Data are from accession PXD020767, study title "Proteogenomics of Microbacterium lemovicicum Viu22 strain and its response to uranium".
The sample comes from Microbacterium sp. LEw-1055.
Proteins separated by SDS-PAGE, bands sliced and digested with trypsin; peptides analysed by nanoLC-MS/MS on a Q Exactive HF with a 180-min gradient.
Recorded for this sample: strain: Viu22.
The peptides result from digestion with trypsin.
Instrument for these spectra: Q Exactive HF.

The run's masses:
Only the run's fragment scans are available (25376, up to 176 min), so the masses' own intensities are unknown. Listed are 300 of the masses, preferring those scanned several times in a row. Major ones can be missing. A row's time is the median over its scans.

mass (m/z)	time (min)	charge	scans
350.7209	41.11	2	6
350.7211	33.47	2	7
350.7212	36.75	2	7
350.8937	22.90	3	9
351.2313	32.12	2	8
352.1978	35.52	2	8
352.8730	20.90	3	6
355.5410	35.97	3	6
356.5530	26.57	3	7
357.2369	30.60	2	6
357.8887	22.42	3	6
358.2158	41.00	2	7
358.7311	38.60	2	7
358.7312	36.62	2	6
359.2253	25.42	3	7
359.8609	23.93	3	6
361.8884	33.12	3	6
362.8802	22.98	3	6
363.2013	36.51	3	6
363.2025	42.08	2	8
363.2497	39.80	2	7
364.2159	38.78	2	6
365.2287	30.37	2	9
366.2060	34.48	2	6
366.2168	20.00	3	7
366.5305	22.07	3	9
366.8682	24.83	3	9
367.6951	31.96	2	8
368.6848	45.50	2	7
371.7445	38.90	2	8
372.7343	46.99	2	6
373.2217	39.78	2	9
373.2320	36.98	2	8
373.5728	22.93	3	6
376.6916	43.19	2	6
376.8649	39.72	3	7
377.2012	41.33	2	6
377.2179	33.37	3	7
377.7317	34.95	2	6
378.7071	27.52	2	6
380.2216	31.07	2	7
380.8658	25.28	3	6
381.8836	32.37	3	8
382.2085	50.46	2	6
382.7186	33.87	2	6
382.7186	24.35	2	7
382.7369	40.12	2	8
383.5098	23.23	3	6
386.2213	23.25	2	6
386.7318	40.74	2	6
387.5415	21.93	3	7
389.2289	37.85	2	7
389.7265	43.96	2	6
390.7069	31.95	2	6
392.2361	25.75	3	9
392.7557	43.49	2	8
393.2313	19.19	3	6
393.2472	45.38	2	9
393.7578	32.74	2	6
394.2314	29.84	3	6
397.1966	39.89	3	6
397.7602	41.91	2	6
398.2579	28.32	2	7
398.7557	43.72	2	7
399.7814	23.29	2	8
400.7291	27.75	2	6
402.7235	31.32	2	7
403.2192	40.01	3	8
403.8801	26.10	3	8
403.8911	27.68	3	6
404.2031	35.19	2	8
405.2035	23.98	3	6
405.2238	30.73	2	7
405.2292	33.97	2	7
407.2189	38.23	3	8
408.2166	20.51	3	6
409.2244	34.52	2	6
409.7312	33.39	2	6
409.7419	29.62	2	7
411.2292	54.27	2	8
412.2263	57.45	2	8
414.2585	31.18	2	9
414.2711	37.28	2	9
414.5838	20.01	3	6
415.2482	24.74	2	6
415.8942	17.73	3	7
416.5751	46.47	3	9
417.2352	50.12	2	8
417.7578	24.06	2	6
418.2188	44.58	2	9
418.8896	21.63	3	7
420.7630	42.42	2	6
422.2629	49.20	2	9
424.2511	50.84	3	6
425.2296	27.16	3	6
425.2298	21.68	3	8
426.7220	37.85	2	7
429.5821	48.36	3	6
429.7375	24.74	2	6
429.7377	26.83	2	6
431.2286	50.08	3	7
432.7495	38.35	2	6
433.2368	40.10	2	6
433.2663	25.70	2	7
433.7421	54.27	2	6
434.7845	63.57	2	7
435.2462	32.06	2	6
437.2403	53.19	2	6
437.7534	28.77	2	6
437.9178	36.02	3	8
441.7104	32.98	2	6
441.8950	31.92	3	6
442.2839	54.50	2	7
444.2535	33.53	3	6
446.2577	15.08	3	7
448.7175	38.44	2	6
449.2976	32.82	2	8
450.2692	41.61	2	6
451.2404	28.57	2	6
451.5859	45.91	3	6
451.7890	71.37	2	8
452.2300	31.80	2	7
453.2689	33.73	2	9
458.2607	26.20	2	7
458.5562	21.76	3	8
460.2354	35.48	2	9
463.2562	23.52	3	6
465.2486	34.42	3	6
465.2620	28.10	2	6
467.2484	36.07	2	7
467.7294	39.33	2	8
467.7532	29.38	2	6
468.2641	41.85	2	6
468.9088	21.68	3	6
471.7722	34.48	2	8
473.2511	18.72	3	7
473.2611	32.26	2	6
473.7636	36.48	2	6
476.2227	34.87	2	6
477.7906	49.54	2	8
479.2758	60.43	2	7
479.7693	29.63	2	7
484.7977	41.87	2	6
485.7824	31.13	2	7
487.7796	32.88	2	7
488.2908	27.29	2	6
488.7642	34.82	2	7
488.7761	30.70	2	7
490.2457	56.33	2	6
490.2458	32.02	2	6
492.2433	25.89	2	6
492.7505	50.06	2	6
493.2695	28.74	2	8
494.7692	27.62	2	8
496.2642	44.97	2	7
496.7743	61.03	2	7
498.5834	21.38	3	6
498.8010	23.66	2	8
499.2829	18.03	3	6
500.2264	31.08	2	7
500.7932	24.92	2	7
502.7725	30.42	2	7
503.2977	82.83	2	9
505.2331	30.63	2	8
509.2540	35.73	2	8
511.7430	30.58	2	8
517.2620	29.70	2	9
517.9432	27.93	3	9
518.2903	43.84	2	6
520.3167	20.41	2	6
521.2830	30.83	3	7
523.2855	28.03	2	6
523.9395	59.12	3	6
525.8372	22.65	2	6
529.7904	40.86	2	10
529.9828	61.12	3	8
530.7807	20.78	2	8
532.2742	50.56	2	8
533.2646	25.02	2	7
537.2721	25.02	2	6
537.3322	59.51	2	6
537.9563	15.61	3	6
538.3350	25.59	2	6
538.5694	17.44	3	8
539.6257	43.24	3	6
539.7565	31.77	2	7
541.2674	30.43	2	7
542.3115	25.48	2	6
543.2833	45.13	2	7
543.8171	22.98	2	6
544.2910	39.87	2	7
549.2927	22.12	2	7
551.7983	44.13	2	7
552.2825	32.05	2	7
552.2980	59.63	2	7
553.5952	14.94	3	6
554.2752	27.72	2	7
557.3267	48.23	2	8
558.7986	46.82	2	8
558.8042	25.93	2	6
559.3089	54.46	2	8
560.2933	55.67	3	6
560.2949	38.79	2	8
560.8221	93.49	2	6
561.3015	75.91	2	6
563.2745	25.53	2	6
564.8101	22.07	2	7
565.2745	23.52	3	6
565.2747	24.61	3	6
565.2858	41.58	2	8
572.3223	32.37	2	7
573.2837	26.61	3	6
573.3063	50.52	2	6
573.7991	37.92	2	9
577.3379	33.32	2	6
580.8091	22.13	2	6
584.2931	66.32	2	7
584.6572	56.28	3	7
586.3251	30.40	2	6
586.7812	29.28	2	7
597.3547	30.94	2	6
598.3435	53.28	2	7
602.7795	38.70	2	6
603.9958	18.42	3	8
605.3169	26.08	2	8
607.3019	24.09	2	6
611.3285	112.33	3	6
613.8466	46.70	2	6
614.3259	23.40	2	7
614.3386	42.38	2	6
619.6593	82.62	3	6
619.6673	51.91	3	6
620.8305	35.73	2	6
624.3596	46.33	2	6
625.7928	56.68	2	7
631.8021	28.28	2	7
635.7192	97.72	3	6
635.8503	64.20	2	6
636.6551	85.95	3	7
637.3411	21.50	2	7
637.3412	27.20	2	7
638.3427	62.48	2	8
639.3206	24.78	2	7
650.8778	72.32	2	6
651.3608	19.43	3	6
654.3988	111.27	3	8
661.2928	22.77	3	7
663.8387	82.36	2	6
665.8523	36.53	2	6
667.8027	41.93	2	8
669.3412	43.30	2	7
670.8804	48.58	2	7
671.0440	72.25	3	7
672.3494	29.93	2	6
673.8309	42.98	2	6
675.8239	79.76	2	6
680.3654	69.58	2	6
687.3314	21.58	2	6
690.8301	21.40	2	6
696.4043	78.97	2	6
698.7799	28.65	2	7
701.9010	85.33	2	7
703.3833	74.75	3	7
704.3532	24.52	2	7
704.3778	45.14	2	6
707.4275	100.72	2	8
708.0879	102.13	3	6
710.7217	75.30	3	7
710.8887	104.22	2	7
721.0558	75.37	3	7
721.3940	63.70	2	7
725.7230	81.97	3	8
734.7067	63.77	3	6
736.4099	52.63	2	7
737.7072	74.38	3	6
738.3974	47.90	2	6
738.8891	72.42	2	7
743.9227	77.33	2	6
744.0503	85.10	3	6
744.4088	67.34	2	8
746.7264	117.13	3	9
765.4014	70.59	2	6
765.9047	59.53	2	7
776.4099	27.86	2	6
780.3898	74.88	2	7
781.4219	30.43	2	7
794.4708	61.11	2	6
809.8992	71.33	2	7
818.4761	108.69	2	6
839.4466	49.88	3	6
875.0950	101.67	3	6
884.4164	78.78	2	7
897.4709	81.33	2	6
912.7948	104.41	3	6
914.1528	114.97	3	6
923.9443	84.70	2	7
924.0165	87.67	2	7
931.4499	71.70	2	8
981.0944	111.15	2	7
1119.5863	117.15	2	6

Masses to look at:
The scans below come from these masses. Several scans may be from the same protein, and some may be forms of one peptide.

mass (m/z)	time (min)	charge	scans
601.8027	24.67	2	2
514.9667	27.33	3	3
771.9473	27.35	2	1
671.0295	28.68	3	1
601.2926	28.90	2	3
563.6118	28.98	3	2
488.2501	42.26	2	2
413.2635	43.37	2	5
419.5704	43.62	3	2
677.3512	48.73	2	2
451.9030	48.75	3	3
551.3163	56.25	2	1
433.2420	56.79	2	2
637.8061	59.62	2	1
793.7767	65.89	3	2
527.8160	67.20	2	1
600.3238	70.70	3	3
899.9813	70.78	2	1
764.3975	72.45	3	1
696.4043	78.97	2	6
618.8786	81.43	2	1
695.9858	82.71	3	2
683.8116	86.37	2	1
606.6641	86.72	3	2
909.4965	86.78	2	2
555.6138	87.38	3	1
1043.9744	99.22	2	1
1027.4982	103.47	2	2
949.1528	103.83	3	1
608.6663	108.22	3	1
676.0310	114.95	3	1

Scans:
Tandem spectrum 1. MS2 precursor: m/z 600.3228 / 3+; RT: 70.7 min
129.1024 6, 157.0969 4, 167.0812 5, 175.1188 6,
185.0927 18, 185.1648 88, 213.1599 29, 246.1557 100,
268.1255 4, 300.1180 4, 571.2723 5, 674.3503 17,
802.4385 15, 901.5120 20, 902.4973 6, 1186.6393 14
Peaks accounted for: 175.1188: y(1), 246.1557: y(2), 674.3503: y(6), 802.4385: y(7), 901.5120: y(8), 1186.6393: y(11), 213.1599: b(2), 185.1648: a(2), 157.0969: int(PS-CO), 167.0812: int(PS-H2O), 185.0927: int(PS), 300.1180: int(DPS), 571.2723: int(PSTGEV)
Possible sequences:
#1 VIDPSTGEVVKEIADAR: 90%

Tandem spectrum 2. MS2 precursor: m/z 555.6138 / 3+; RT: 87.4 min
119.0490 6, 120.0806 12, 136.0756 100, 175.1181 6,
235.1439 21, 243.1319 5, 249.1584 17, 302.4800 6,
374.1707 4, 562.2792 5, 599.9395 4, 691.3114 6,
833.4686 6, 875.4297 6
Peaks accounted for: 175.1181: y(1), 562.2792: y(4), 691.3114: y(5), 875.4297: y(7), 235.1439: a(2), 243.1319: int(LE), 136.0756: Imm-Y
Possible sequences:
#1 YVDGILEALEYSHR: 90%
From: non-specific serine/threonine protein kinase (RSA3_11680, A0A147F6A3, Microbacterium testaceum)

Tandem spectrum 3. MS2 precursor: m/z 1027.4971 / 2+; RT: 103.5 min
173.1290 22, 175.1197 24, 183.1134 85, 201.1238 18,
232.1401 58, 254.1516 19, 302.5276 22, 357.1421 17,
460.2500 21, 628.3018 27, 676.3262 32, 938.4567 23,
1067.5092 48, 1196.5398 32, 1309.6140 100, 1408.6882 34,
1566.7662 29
Peaks accounted for: 175.1197: y(1), 232.1401: y(2), 460.2500: y(4), 676.3262: y(6), 938.4567: y(8), 1067.5092: y(9), 1196.5398: y(10), 1309.6140: y(11), 1408.6882: y(12), 1566.7662: y(14), 201.1238: b(2), 183.1134: b(2)-H2O, 254.1516: b(3)-H2O, 628.3018: b(7)-H2O, 173.1290: a(2)
Possible sequences:
#1 VTATDGTVLEEYVSEVEGR: 99%

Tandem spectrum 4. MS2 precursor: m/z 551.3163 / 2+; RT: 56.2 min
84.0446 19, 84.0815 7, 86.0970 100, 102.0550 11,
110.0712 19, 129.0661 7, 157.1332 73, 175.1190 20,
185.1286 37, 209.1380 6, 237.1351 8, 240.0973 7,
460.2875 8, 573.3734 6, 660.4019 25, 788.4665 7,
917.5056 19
Peaks accounted for: 175.1190: y(1), 460.2875: y(4), 573.3734: y(5), 660.4019: y(6), 788.4665: y(7), 917.5056: y(8), 185.1286: b(2), 157.1332: a(2), 84.0446: Imm-E-H2O, 86.0970: Imm-L/I, 102.0550: Imm-E
Possible sequences:
#1 ALEQSLTALR: 99%

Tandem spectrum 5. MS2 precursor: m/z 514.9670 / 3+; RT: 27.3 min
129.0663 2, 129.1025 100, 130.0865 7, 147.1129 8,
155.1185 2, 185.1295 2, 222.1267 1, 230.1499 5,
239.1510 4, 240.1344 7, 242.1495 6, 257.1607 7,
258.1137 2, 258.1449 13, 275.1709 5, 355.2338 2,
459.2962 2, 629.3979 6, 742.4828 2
Peaks accounted for: 147.1129: y(1), 275.1709: y(2), 459.2962: y(4), 629.3979: y(6), 742.4828: y(7), 230.1499: b(2), 129.1025: y(1)-H2O, 130.0865: y(1)-NH3, 257.1607: y(2)-H2O, 258.1449: y(2)-NH3, 242.1495: int(GLA), 355.2338: int(LGLA)
Possible sequences:
#1 TKADQEKLGLAIQK: 90%

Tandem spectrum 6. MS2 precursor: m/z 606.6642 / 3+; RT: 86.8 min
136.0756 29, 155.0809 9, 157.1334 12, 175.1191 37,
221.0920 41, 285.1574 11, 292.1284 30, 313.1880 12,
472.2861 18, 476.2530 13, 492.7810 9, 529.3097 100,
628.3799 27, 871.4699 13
Peaks accounted for: 175.1191: y(1), 472.2861: y(4), 529.3097: y(5), 628.3799: y(6), 871.4699: y(8), 492.7810: y(9)^2, 221.0920: b(2), 292.1284: b(3), 476.2530: b(5), 155.0809: int(GP), 285.1574: int(QVG), 313.1880: int(GAIA), 136.0756: Imm-Y
Possible sequences:
#1 YGAIALASSLDQVGPVTR: 99%
From: Glutamyl-tRNA(Gln) amidotransferase subunit A (gatA, A0A4Y3QPV1, Microbacterium testaceum)

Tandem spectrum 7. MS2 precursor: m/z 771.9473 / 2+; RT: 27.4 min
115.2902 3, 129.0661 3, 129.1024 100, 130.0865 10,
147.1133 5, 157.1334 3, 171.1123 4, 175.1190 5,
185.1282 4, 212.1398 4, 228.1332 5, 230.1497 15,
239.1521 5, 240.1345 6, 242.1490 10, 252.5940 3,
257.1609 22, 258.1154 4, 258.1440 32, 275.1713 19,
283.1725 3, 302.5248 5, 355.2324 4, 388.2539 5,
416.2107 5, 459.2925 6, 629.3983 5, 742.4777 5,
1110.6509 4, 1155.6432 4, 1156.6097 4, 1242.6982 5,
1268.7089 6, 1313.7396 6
The same neutral mass as scan 5, at another charge and at about the same time. The peaks in common include scan 5's b(2), y(1), y(2), y(4), y(6) and y(7).
Peaks accounted for: 147.1133: y(1), 275.1713: y(2), 388.2539: y(3), 459.2925: y(4), 629.3983: y(6), 742.4777: y(7), 1242.6982: y(11), 1313.7396: y(12), 230.1497: b(2), 416.2107: b(4), 1155.6432: b(11), 1268.7089: b(12), 129.1024: y(1)-H2O, 130.0865: y(1)-NH3, 257.1609: y(2)-H2O, 258.1440: y(2)-NH3, 1110.6509: y(10)-NH3, 212.1398: b(2)-H2O, 283.1725: b(3)-H2O, 157.1334: int(LA-CO), 171.1123: int(LG), 185.1282: int(LA), 242.1490: int(IQ), 355.2324: int(LGLA)
Possible sequences:
#1 TKADQEKLGLAIQK: 99%

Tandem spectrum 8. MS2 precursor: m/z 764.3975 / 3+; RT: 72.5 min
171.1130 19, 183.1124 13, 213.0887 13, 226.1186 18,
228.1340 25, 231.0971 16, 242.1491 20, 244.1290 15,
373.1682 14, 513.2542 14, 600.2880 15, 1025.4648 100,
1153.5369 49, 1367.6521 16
Peaks accounted for: 513.2542: y(4), 600.2880: y(5), 1025.4648: y(9), 1153.5369: y(11), 244.1290: b(3), 373.1682: b(4), 226.1186: b(3)-H2O, 171.1130: int(LG), 213.0887: int(TE-H2O), 228.1340: int(VQ), 231.0971: int(TE), 242.1491: int(QL)
Possible sequences:
#1 AATEVVQLLGGVGAPEAQSHSNR: 90%

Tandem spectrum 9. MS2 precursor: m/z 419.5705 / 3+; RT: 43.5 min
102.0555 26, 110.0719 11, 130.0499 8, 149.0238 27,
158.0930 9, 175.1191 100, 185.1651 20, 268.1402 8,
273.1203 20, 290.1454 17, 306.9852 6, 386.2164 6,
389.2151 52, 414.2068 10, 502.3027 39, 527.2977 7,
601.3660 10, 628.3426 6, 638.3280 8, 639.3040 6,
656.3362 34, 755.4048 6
Peaks accounted for: 175.1191: y(1), 290.1454: y(2), 389.2151: y(3), 502.3027: y(4), 601.3660: y(5), 414.2068: b(3), 527.2977: b(4), 656.3362: b(5), 755.4048: b(6), 158.0930: y(1)-NH3, 273.1203: y(2)-NH3, 268.1402: b(2)-NH3, 638.3280: b(5)-H2O, 639.3040: b(5)-NH3, 386.2164: a(3), 628.3426: a(5), 102.0555: Imm-E
Possible sequences:
#1 QRELEVLVDR: 99%

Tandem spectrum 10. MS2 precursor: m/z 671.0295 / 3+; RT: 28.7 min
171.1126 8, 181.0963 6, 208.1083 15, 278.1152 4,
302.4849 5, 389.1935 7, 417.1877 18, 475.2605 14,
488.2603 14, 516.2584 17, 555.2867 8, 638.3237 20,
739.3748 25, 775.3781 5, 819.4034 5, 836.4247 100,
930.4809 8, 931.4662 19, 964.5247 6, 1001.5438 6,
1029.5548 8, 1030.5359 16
Peaks accounted for: 475.2605: y(5), 638.3237: y(6), 739.3748: y(7), 836.4247: y(8), 964.5247: y(9), 819.4034: y(8)-NH3, 208.1083: b(2)-H2O, 417.1877: b(4)-NH3, 516.2584: b(5)-NH3, 775.3781: b(8)-NH3, 930.4809: b(10)-H2O, 931.4662: b(10)-NH3, 1029.5548: b(11)-H2O, 1030.5359: b(11)-NH3, 278.1152: int(YGG)
Possible sequences:
#1 QPAHVTGTVGVKPTYGGVSR: 90%
From: Glutamyl-tRNA(Gln) amidotransferase subunit A (gatA, A0A4Y3QPV1, Microbacterium testaceum)

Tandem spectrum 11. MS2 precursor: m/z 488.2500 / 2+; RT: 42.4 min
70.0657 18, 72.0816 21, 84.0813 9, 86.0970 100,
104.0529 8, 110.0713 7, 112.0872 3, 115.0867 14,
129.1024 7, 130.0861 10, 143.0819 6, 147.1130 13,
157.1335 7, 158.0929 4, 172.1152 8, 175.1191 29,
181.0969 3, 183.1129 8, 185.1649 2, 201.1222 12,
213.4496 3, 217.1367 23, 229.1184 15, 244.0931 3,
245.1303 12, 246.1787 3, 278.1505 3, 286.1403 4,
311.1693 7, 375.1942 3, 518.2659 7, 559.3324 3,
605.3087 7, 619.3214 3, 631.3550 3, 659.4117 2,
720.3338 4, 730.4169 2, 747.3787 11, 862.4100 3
Peaks accounted for: 175.1191: y(1), 619.3214: y(5), 747.3787: y(7), 862.4100: y(8), 229.1184: b(2), 286.1403: b(3), 158.0929: y(1)-NH3, 201.1222: a(2), 217.1367: int(ML-CO), 244.0931: int(DGA), 245.1303: int(ML), 86.0970: Imm-L/I, 104.0529: Imm-M, 112.0872: Imm-R-NH3
Possible sequences:
#1 LDGAMLAER: 99%

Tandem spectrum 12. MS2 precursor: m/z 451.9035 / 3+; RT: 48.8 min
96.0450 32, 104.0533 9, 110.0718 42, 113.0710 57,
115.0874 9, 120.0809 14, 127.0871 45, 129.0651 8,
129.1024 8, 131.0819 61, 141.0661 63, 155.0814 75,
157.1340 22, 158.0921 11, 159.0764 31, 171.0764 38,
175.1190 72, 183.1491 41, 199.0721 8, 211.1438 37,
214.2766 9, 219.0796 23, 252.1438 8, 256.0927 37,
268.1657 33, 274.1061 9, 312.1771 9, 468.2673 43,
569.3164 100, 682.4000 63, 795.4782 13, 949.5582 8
Peaks accounted for: 175.1190: y(1), 312.1771: y(2), 468.2673: y(4), 569.3164: y(5), 682.4000: y(6), 795.4782: y(7), 949.5582: y(9), 159.0764: b(2), 274.1061: b(3), 158.0921: y(1)-NH3, 141.0661: b(2)-H2O, 256.0927: b(3)-H2O, 131.0819: a(2), 127.0871: int(GP-CO), 155.0814: int(GP), 183.1491: int(PL-CO), 211.1438: int(PL), 268.1657: int(GPL), 104.0533: Imm-M, 110.0718: Imm-H
Possible sequences:
#1 GTDMGPLITGVHR: 99%

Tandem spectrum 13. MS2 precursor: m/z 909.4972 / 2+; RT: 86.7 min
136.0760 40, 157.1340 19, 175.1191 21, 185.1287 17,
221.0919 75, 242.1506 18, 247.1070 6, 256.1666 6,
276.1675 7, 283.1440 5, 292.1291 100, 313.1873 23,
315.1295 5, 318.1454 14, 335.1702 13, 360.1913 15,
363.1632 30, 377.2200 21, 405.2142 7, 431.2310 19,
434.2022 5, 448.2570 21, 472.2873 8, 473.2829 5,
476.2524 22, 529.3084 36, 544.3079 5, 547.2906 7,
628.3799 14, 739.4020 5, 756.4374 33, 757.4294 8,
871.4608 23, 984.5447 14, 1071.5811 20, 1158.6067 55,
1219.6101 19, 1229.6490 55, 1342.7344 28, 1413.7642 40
The same neutral mass as scan 6, in a different charge state and at about the same time. Recurring here: that scan's b(2), b(3), b(5), y(1), y(4), y(5), y(6) and y(8).
Peaks accounted for: 175.1191: y(1), 276.1675: y(2), 472.2873: y(4), 529.3084: y(5), 628.3799: y(6), 756.4374: y(7), 871.4608: y(8), 984.5447: y(9), 1071.5811: y(10), 1158.6067: y(11), 1229.6490: y(12), 1342.7344: y(13), 1413.7642: y(14), 221.0919: b(2), 292.1291: b(3), 405.2142: b(4), 476.2524: b(5), 739.4020: y(7)-NH3, 377.2200: a(4), 448.2570: a(5), 157.1340: int(AI-CO), 185.1287: int(AI), 242.1506: int(GAI), 256.1666: int(AIA), 313.1873: int(GAIA), 136.0760: Imm-Y
Possible sequences:
#1 YGAIALASSLDQVGPVTR: 90%
From: Glutamyl-tRNA(Gln) amidotransferase subunit A (gatA, A0A4Y3QPV1, Microbacterium testaceum)

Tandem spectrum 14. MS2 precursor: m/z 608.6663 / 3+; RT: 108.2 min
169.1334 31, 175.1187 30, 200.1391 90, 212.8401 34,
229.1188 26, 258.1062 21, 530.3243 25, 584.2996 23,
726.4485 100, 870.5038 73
Peaks accounted for: 175.1187: y(1), 530.3243: y(4), 726.4485: y(6), 870.5038: y(8), 584.2996: b(5), 200.1391: a(2), 229.1188: int(EV), 258.1062: int(QE)
Possible sequences:
#1 NLQEVIDAAGSPVELLR: 90%

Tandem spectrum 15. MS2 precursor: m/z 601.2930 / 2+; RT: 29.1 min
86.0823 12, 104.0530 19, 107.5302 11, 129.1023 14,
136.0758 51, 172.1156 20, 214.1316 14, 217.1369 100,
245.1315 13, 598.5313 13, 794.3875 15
Peaks accounted for: 794.3875: y(8), 245.1315: b(2), 129.1023: y(1)-H2O, 217.1369: a(2), 104.0530: Imm-M, 136.0758: Imm-Y
Possible sequences:
#1 MLYATTSASEK: 60%

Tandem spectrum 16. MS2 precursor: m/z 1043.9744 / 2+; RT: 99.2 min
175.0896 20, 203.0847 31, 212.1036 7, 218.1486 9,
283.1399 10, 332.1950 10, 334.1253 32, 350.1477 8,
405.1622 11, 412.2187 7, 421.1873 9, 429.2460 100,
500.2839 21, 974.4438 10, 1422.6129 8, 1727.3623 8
Peaks accounted for: 218.1486: y(2), 332.1950: y(3), 429.2460: y(4), 500.2839: y(5), 974.4438: y(9), 203.0847: b(2), 334.1253: b(3), 405.1622: b(4), 412.2187: y(4)-NH3, 175.0896: a(2), 212.1036: int(PN), 283.1399: int(APN)
Possible sequences:
#1 AMMAFLVDAYSEEEAPNAK: 99%

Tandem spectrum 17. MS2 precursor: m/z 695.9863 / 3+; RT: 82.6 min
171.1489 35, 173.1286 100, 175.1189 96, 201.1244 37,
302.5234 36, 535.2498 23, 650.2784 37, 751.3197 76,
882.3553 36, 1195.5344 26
Peaks accounted for: 175.1189: y(1), 535.2498: y(5), 650.2784: y(6), 751.3197: y(7), 882.3553: y(8), 1195.5344: y(11)
Possible sequences:
#1 GTFADANTIDVVMTDGSSER: 90%

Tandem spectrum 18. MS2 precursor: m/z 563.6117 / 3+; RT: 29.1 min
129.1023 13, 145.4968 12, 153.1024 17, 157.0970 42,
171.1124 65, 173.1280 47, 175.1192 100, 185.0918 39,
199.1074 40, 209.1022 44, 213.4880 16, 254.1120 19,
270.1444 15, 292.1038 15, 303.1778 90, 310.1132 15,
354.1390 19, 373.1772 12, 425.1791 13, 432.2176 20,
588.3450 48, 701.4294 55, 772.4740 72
Peaks accounted for: 175.1192: y(1), 303.1778: y(2), 432.2176: y(3), 199.1074: b(2), 373.1772: b(4), 171.1124: a(2)
Possible sequences:
#1 TPSSISGQLDRDEQR: 65%
Likely co-fragmented peptide: DTHALSQVVR (2+, m/z 563.30): 354.1390: b(3), 425.1791: b(4), 588.3450: y(5), 701.4294: y(6)

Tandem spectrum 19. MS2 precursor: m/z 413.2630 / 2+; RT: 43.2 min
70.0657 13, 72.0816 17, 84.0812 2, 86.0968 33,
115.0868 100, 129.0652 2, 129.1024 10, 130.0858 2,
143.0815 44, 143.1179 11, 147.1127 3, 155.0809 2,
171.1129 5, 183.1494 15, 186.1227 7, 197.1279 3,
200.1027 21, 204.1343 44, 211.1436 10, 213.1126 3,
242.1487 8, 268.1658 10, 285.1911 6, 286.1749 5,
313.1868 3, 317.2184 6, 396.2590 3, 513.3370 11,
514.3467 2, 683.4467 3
Peaks accounted for: 147.1127: y(1), 204.1343: y(2), 317.2184: y(3), 513.3370: y(5), 683.4467: y(7), 143.0815: b(2), 200.1027: b(3), 313.1868: b(4), 129.1024: y(1)-H2O, 130.0858: y(1)-NH3, 186.1227: y(2)-H2O, 396.2590: y(4)-H2O, 115.0868: a(2), 285.1911: a(4), 129.0652: int(AG), 143.1179: int(GL-CO), 171.1129: int(GL), 183.1494: int(PL-CO), 197.1279: int(VP), 211.1436: int(PL), 242.1487: int(AGL), 268.1658: int(PLG), 70.0657: Imm-P, 72.0816: Imm-V, 84.0812: Imm-K-NH3, 86.0968: Imm-L/I
Possible sequences:
#1 AAGLVPLGK: 99%
From: Glutamyl-tRNA(Gln) amidotransferase subunit A (gatA, A0A4Y3QPV1, Microbacterium testaceum)

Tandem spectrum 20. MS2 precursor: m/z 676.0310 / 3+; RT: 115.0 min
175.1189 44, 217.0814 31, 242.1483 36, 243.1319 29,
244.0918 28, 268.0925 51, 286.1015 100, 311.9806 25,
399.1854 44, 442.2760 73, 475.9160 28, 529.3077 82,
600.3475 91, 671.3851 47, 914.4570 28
Peaks accounted for: 175.1189: y(1), 442.2760: y(4), 529.3077: y(5), 600.3475: y(6), 671.3851: y(7), 914.4570: y(9), 217.0814: b(2), 286.1015: b(3)-H2O, 399.1854: b(4)-H2O, 242.1483: int(IQ), 243.1319: int(LE), 244.0918: int(DQ)
Possible sequences:
#1 DTSLIQLLEVDQAASPVAR: 90%

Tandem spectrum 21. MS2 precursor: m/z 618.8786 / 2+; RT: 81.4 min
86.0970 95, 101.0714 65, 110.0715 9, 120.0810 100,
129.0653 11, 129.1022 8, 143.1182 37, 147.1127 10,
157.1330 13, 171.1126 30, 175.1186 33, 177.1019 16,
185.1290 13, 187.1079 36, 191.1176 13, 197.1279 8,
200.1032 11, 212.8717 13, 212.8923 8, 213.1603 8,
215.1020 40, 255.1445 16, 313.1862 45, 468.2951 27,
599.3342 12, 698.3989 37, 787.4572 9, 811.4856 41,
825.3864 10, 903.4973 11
Peaks accounted for: 175.1186: y(1), 468.2951: y(4), 599.3342: y(5), 698.3989: y(6), 811.4856: y(7), 185.1290: b(2), 313.1862: b(3), 255.1445: y(2)-NH3, 157.1330: a(2), 197.1279: int(PV), 200.1032: int(AQ), 213.1603: int(IV), 86.0970: Imm-L/I, 101.0714: Imm-Q
Possible sequences:
#1 IAQLIVMPVPR: 99%

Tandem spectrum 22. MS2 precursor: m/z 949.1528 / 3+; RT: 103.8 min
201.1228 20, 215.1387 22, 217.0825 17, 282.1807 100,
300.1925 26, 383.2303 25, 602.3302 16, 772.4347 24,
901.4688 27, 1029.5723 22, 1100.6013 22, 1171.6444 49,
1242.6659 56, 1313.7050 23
Peaks accounted for: 602.3302: y(5), 772.4347: y(7), 901.4688: y(8), 1029.5723: y(9), 1171.6444: y(11), 1242.6659: y(12), 1313.7050: y(13), 201.1228: b(2), 300.1925: b(3), 1100.6013: b(11), 282.1807: b(3)-H2O, 215.1387: int(LT), 217.0825: int(SE)
Possible sequences:
#1 LSVLTSELAADSESEAAAAKEAVQEAVR: 90%

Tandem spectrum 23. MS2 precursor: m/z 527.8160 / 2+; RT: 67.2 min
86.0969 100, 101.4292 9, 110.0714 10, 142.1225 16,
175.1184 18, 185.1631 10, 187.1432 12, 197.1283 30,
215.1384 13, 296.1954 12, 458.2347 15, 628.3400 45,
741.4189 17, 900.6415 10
Peaks accounted for: 175.1184: y(1), 458.2347: y(4), 628.3400: y(6), 741.4189: y(7), 215.1384: b(2), 197.1283: b(2)-H2O, 296.1954: b(3)-H2O, 187.1432: a(2), 86.0969: Imm-L/I
Possible sequences:
#1 LTVIGLPGER: 99%
From: WYL domain-containing protein (DC432_09240, A0A2T7WIF1, Microbacterium testaceum)

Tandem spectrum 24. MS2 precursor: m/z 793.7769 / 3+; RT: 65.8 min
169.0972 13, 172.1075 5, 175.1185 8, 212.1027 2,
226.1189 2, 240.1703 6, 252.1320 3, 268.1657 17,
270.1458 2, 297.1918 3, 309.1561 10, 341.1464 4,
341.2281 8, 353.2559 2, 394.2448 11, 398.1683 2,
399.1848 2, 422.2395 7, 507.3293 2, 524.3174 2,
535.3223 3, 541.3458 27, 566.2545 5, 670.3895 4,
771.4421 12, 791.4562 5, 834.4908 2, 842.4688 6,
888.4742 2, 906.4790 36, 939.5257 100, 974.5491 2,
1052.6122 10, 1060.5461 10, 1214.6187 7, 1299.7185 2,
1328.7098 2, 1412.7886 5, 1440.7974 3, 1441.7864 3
Peaks accounted for: 175.1185: y(1), 541.3458: y(5), 670.3895: y(6), 771.4421: y(7), 842.4688: y(8), 939.5257: y(9), 1052.6122: y(10), 341.2281: b(3), 791.4562: b(8), 906.4790: b(9), 1060.5461: b(11), 1214.6187: b(13), 1440.7974: b(15), 524.3174: y(5)-NH3, 888.4742: b(9)-H2O, 169.0972: int(PA), 212.1027: int(GPG), 226.1189: int(PQ), 252.1320: int(PGP), 268.1657: int(PGL), 270.1458: int(PAT), 309.1561: int(PGPG), 341.1464: int(PQD), 398.1683: int(GPQD), 399.1848: int(PATE), 422.2395: int(PGPGL), 535.3223: int(PGPGLL), 566.2545: int(PAGPQD)
Possible sequences:
#1 LARPAGPQDPGPGLLPATEPAVVR: 99%

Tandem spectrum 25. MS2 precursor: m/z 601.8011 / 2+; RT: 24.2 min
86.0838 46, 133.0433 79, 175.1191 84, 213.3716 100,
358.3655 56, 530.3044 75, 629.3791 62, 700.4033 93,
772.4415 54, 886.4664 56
Peaks accounted for: 175.1191: y(1), 530.3044: y(4), 629.3791: y(5), 700.4033: y(6), 886.4664: y(8), 133.0433: Imm-C(cam)
Possible sequences:
#1 VGC[Carbamidomethyl]DAAVQQVR: 99%

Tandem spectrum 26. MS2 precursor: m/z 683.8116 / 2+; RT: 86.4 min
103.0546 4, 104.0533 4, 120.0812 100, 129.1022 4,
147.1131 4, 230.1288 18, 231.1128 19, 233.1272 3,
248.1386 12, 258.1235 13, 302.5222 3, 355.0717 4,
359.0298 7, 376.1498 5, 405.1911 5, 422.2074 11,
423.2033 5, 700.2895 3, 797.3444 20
Peaks accounted for: 147.1131: y(1), 422.2074: y(4), 797.3444: y(7), 423.2033: b(3), 129.1022: y(1)-H2O, 258.1235: b(2)-H2O, 405.1911: b(3)-H2O, 248.1386: a(2), 376.1498: int(PYD), 104.0533: Imm-M, 120.0812: Imm-F
Possible sequences:
#1 QFFFPYDSGMK: 99%

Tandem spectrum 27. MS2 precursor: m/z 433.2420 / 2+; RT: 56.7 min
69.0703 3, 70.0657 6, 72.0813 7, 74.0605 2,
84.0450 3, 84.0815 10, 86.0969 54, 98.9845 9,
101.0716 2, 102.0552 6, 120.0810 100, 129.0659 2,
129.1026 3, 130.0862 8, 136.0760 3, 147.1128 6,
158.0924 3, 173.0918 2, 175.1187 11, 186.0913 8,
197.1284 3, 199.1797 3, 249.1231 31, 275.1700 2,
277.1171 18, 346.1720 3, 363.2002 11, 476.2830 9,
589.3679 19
Peaks accounted for: 175.1187: y(1), 363.2002: y(3), 476.2830: y(4), 589.3679: y(5), 277.1171: b(2), 158.0924: y(1)-NH3, 346.1720: y(3)-NH3, 249.1231: a(2), 74.0605: Imm-T, 84.0450: Imm-E-H2O, 86.0969: Imm-L/I, 102.0552: Imm-E, 120.0810: Imm-F
Possible sequences:
#1 FELLSTR: 98%
From: 2-isopropylmalate synthase (leuA, A0A4Y3QMV9, Microbacterium testaceum)

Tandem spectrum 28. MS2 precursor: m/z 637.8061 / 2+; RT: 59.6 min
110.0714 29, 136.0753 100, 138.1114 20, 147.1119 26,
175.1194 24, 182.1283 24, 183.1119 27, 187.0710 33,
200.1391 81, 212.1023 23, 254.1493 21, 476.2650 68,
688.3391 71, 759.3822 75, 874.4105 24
Peaks accounted for: 175.1194: y(1), 476.2650: y(4), 688.3391: y(6), 759.3822: y(7), 874.4105: y(8), 187.0710: b(2)
Possible sequences:
#1 EGITDAPDGMLR: 99%

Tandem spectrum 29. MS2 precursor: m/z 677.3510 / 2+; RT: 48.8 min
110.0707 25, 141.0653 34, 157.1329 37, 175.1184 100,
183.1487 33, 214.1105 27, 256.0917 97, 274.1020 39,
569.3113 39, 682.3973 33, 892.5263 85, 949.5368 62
The same neutral mass as scan 12, in a different charge state and at about the same time. The peaks in common include that scan's b(3), y(1), y(5) and y(6).
Peaks accounted for: 175.1184: y(1), 569.3113: y(5), 682.3973: y(6), 892.5263: y(8), 274.1020: b(3), 141.0653: b(2)-H2O, 256.0917: b(3)-H2O, 110.0707: Imm-H
Possible sequences:
#1 GTDMGPLITGVHR: 90%

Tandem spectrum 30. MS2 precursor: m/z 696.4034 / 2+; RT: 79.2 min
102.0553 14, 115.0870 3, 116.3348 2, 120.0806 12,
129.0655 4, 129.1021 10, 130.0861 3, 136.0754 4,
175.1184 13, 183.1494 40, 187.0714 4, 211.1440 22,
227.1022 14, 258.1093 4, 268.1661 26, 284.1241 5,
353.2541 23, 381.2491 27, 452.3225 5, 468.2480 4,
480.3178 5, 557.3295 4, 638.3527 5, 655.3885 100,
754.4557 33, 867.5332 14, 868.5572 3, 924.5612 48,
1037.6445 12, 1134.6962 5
Peaks accounted for: 175.1184: y(1), 655.3885: y(7), 754.4557: y(8), 867.5332: y(9), 924.5612: y(10), 1037.6445: y(11), 1134.6962: y(12), 129.0655: b(2), 258.1093: b(3), 468.2480: b(5), 638.3527: b(7), 183.1494: int(PL-CO), 187.0714: int(GE), 211.1440: int(PL), 227.1022: int(EP), 268.1661: int(PLG), 284.1241: int(GEP), 381.2491: int(PLGL), 480.3178: int(PLGLV), 102.0553: Imm-E
Possible sequences:
#1 AGEPLGLVPAGLAAR: 99%

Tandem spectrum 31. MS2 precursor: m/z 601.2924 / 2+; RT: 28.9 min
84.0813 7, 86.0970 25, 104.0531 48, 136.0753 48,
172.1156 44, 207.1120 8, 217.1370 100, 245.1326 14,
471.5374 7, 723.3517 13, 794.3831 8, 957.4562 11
Peaks accounted for: 723.3517: y(7), 794.3831: y(8), 957.4562: y(9), 245.1326: b(2), 217.1370: a(2), 84.0813: Imm-K-NH3, 86.0970: Imm-L/I, 104.0531: Imm-M, 136.0753: Imm-Y
Possible sequences:
#1 MLYATTSASEK: 90%

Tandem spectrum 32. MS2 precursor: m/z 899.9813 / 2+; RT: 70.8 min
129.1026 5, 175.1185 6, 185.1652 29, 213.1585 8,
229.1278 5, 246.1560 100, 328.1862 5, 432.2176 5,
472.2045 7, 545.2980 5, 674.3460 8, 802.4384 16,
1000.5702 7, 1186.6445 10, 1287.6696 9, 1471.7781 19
Same neutral mass as scan 1, at another charge and at about the same time. Shared peaks include scan 1's b(2), y(1), y(2), y(6), y(7) and y(11).
Peaks accounted for: 175.1185: y(1), 246.1560: y(2), 432.2176: y(4), 545.2980: y(5), 674.3460: y(6), 802.4384: y(7), 1000.5702: y(9), 1186.6445: y(11), 1287.6696: y(12), 1471.7781: y(14), 213.1585: b(2), 328.1862: b(3), 229.1278: y(2)-NH3, 185.1652: a(2), 472.2045: int(PSTGE)
Possible sequences:
#1 VIDPSTGEVVKEIADAR: 99%

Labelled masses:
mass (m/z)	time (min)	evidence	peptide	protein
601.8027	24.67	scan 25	VGC[Carbamidomethyl]DAAVQQVR	-
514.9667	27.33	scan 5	TKADQEKLGLAIQK	-
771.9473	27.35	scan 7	TKADQEKLGLAIQK	-
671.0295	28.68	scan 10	QPAHVTGTVGVKPTYGGVSR	gatA
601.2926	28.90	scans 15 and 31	MLYATTSASEK	-
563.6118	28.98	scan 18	TPSSISGQLDRDEQR (uncertain)	-
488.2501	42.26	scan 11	LDGAMLAER	-
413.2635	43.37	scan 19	AAGLVPLGK	gatA
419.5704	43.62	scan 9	QRELEVLVDR	-
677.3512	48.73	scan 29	GTDMGPLITGVHR	-
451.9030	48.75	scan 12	GTDMGPLITGVHR	-
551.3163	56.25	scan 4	ALEQSLTALR	-
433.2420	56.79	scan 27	FELLSTR	leuA
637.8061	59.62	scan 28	EGITDAPDGMLR	-
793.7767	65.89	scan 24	LARPAGPQDPGPGLLPATEPAVVR	-
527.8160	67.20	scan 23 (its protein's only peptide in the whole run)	LTVIGLPGER	WYL domain-containing protein (A0A2T7WIF1) (rests on one peptide)
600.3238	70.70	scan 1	VIDPSTGEVVKEIADAR	-
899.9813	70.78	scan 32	VIDPSTGEVVKEIADAR	-
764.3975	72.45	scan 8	AATEVVQLLGGVGAPEAQSHSNR	-
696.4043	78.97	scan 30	AGEPLGLVPAGLAAR	-
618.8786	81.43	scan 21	IAQLIVMPVPR	-
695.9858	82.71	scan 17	GTFADANTIDVVMTDGSSER	-
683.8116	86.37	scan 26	QFFFPYDSGMK	-
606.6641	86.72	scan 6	YGAIALASSLDQVGPVTR	gatA
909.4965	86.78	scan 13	YGAIALASSLDQVGPVTR	gatA
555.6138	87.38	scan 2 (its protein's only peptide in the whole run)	YVDGILEALEYSHR	non-specific serine/threonine protein kinase (A0A147F6A3) (rests on one peptide)
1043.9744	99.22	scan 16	AMMAFLVDAYSEEEAPNAK	-
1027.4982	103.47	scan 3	VTATDGTVLEEYVSEVEGR	-
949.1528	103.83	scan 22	LSVLTSELAADSESEAAAAKEAVQEAVR	-
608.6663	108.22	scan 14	NLQEVIDAAGSPVELLR	-
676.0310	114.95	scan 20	DTSLIQLLEVDQAASPVAR	-

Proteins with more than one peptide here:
- Scans 6, 10, 13 and 19: 3 peptides of Glutamyl-tRNA(Gln) amidotransferase subunit A (gatA, A0A4Y3QPV1, Microbacterium testaceum). These scans cover residues 113-121 and 181-218 of its 506 residues.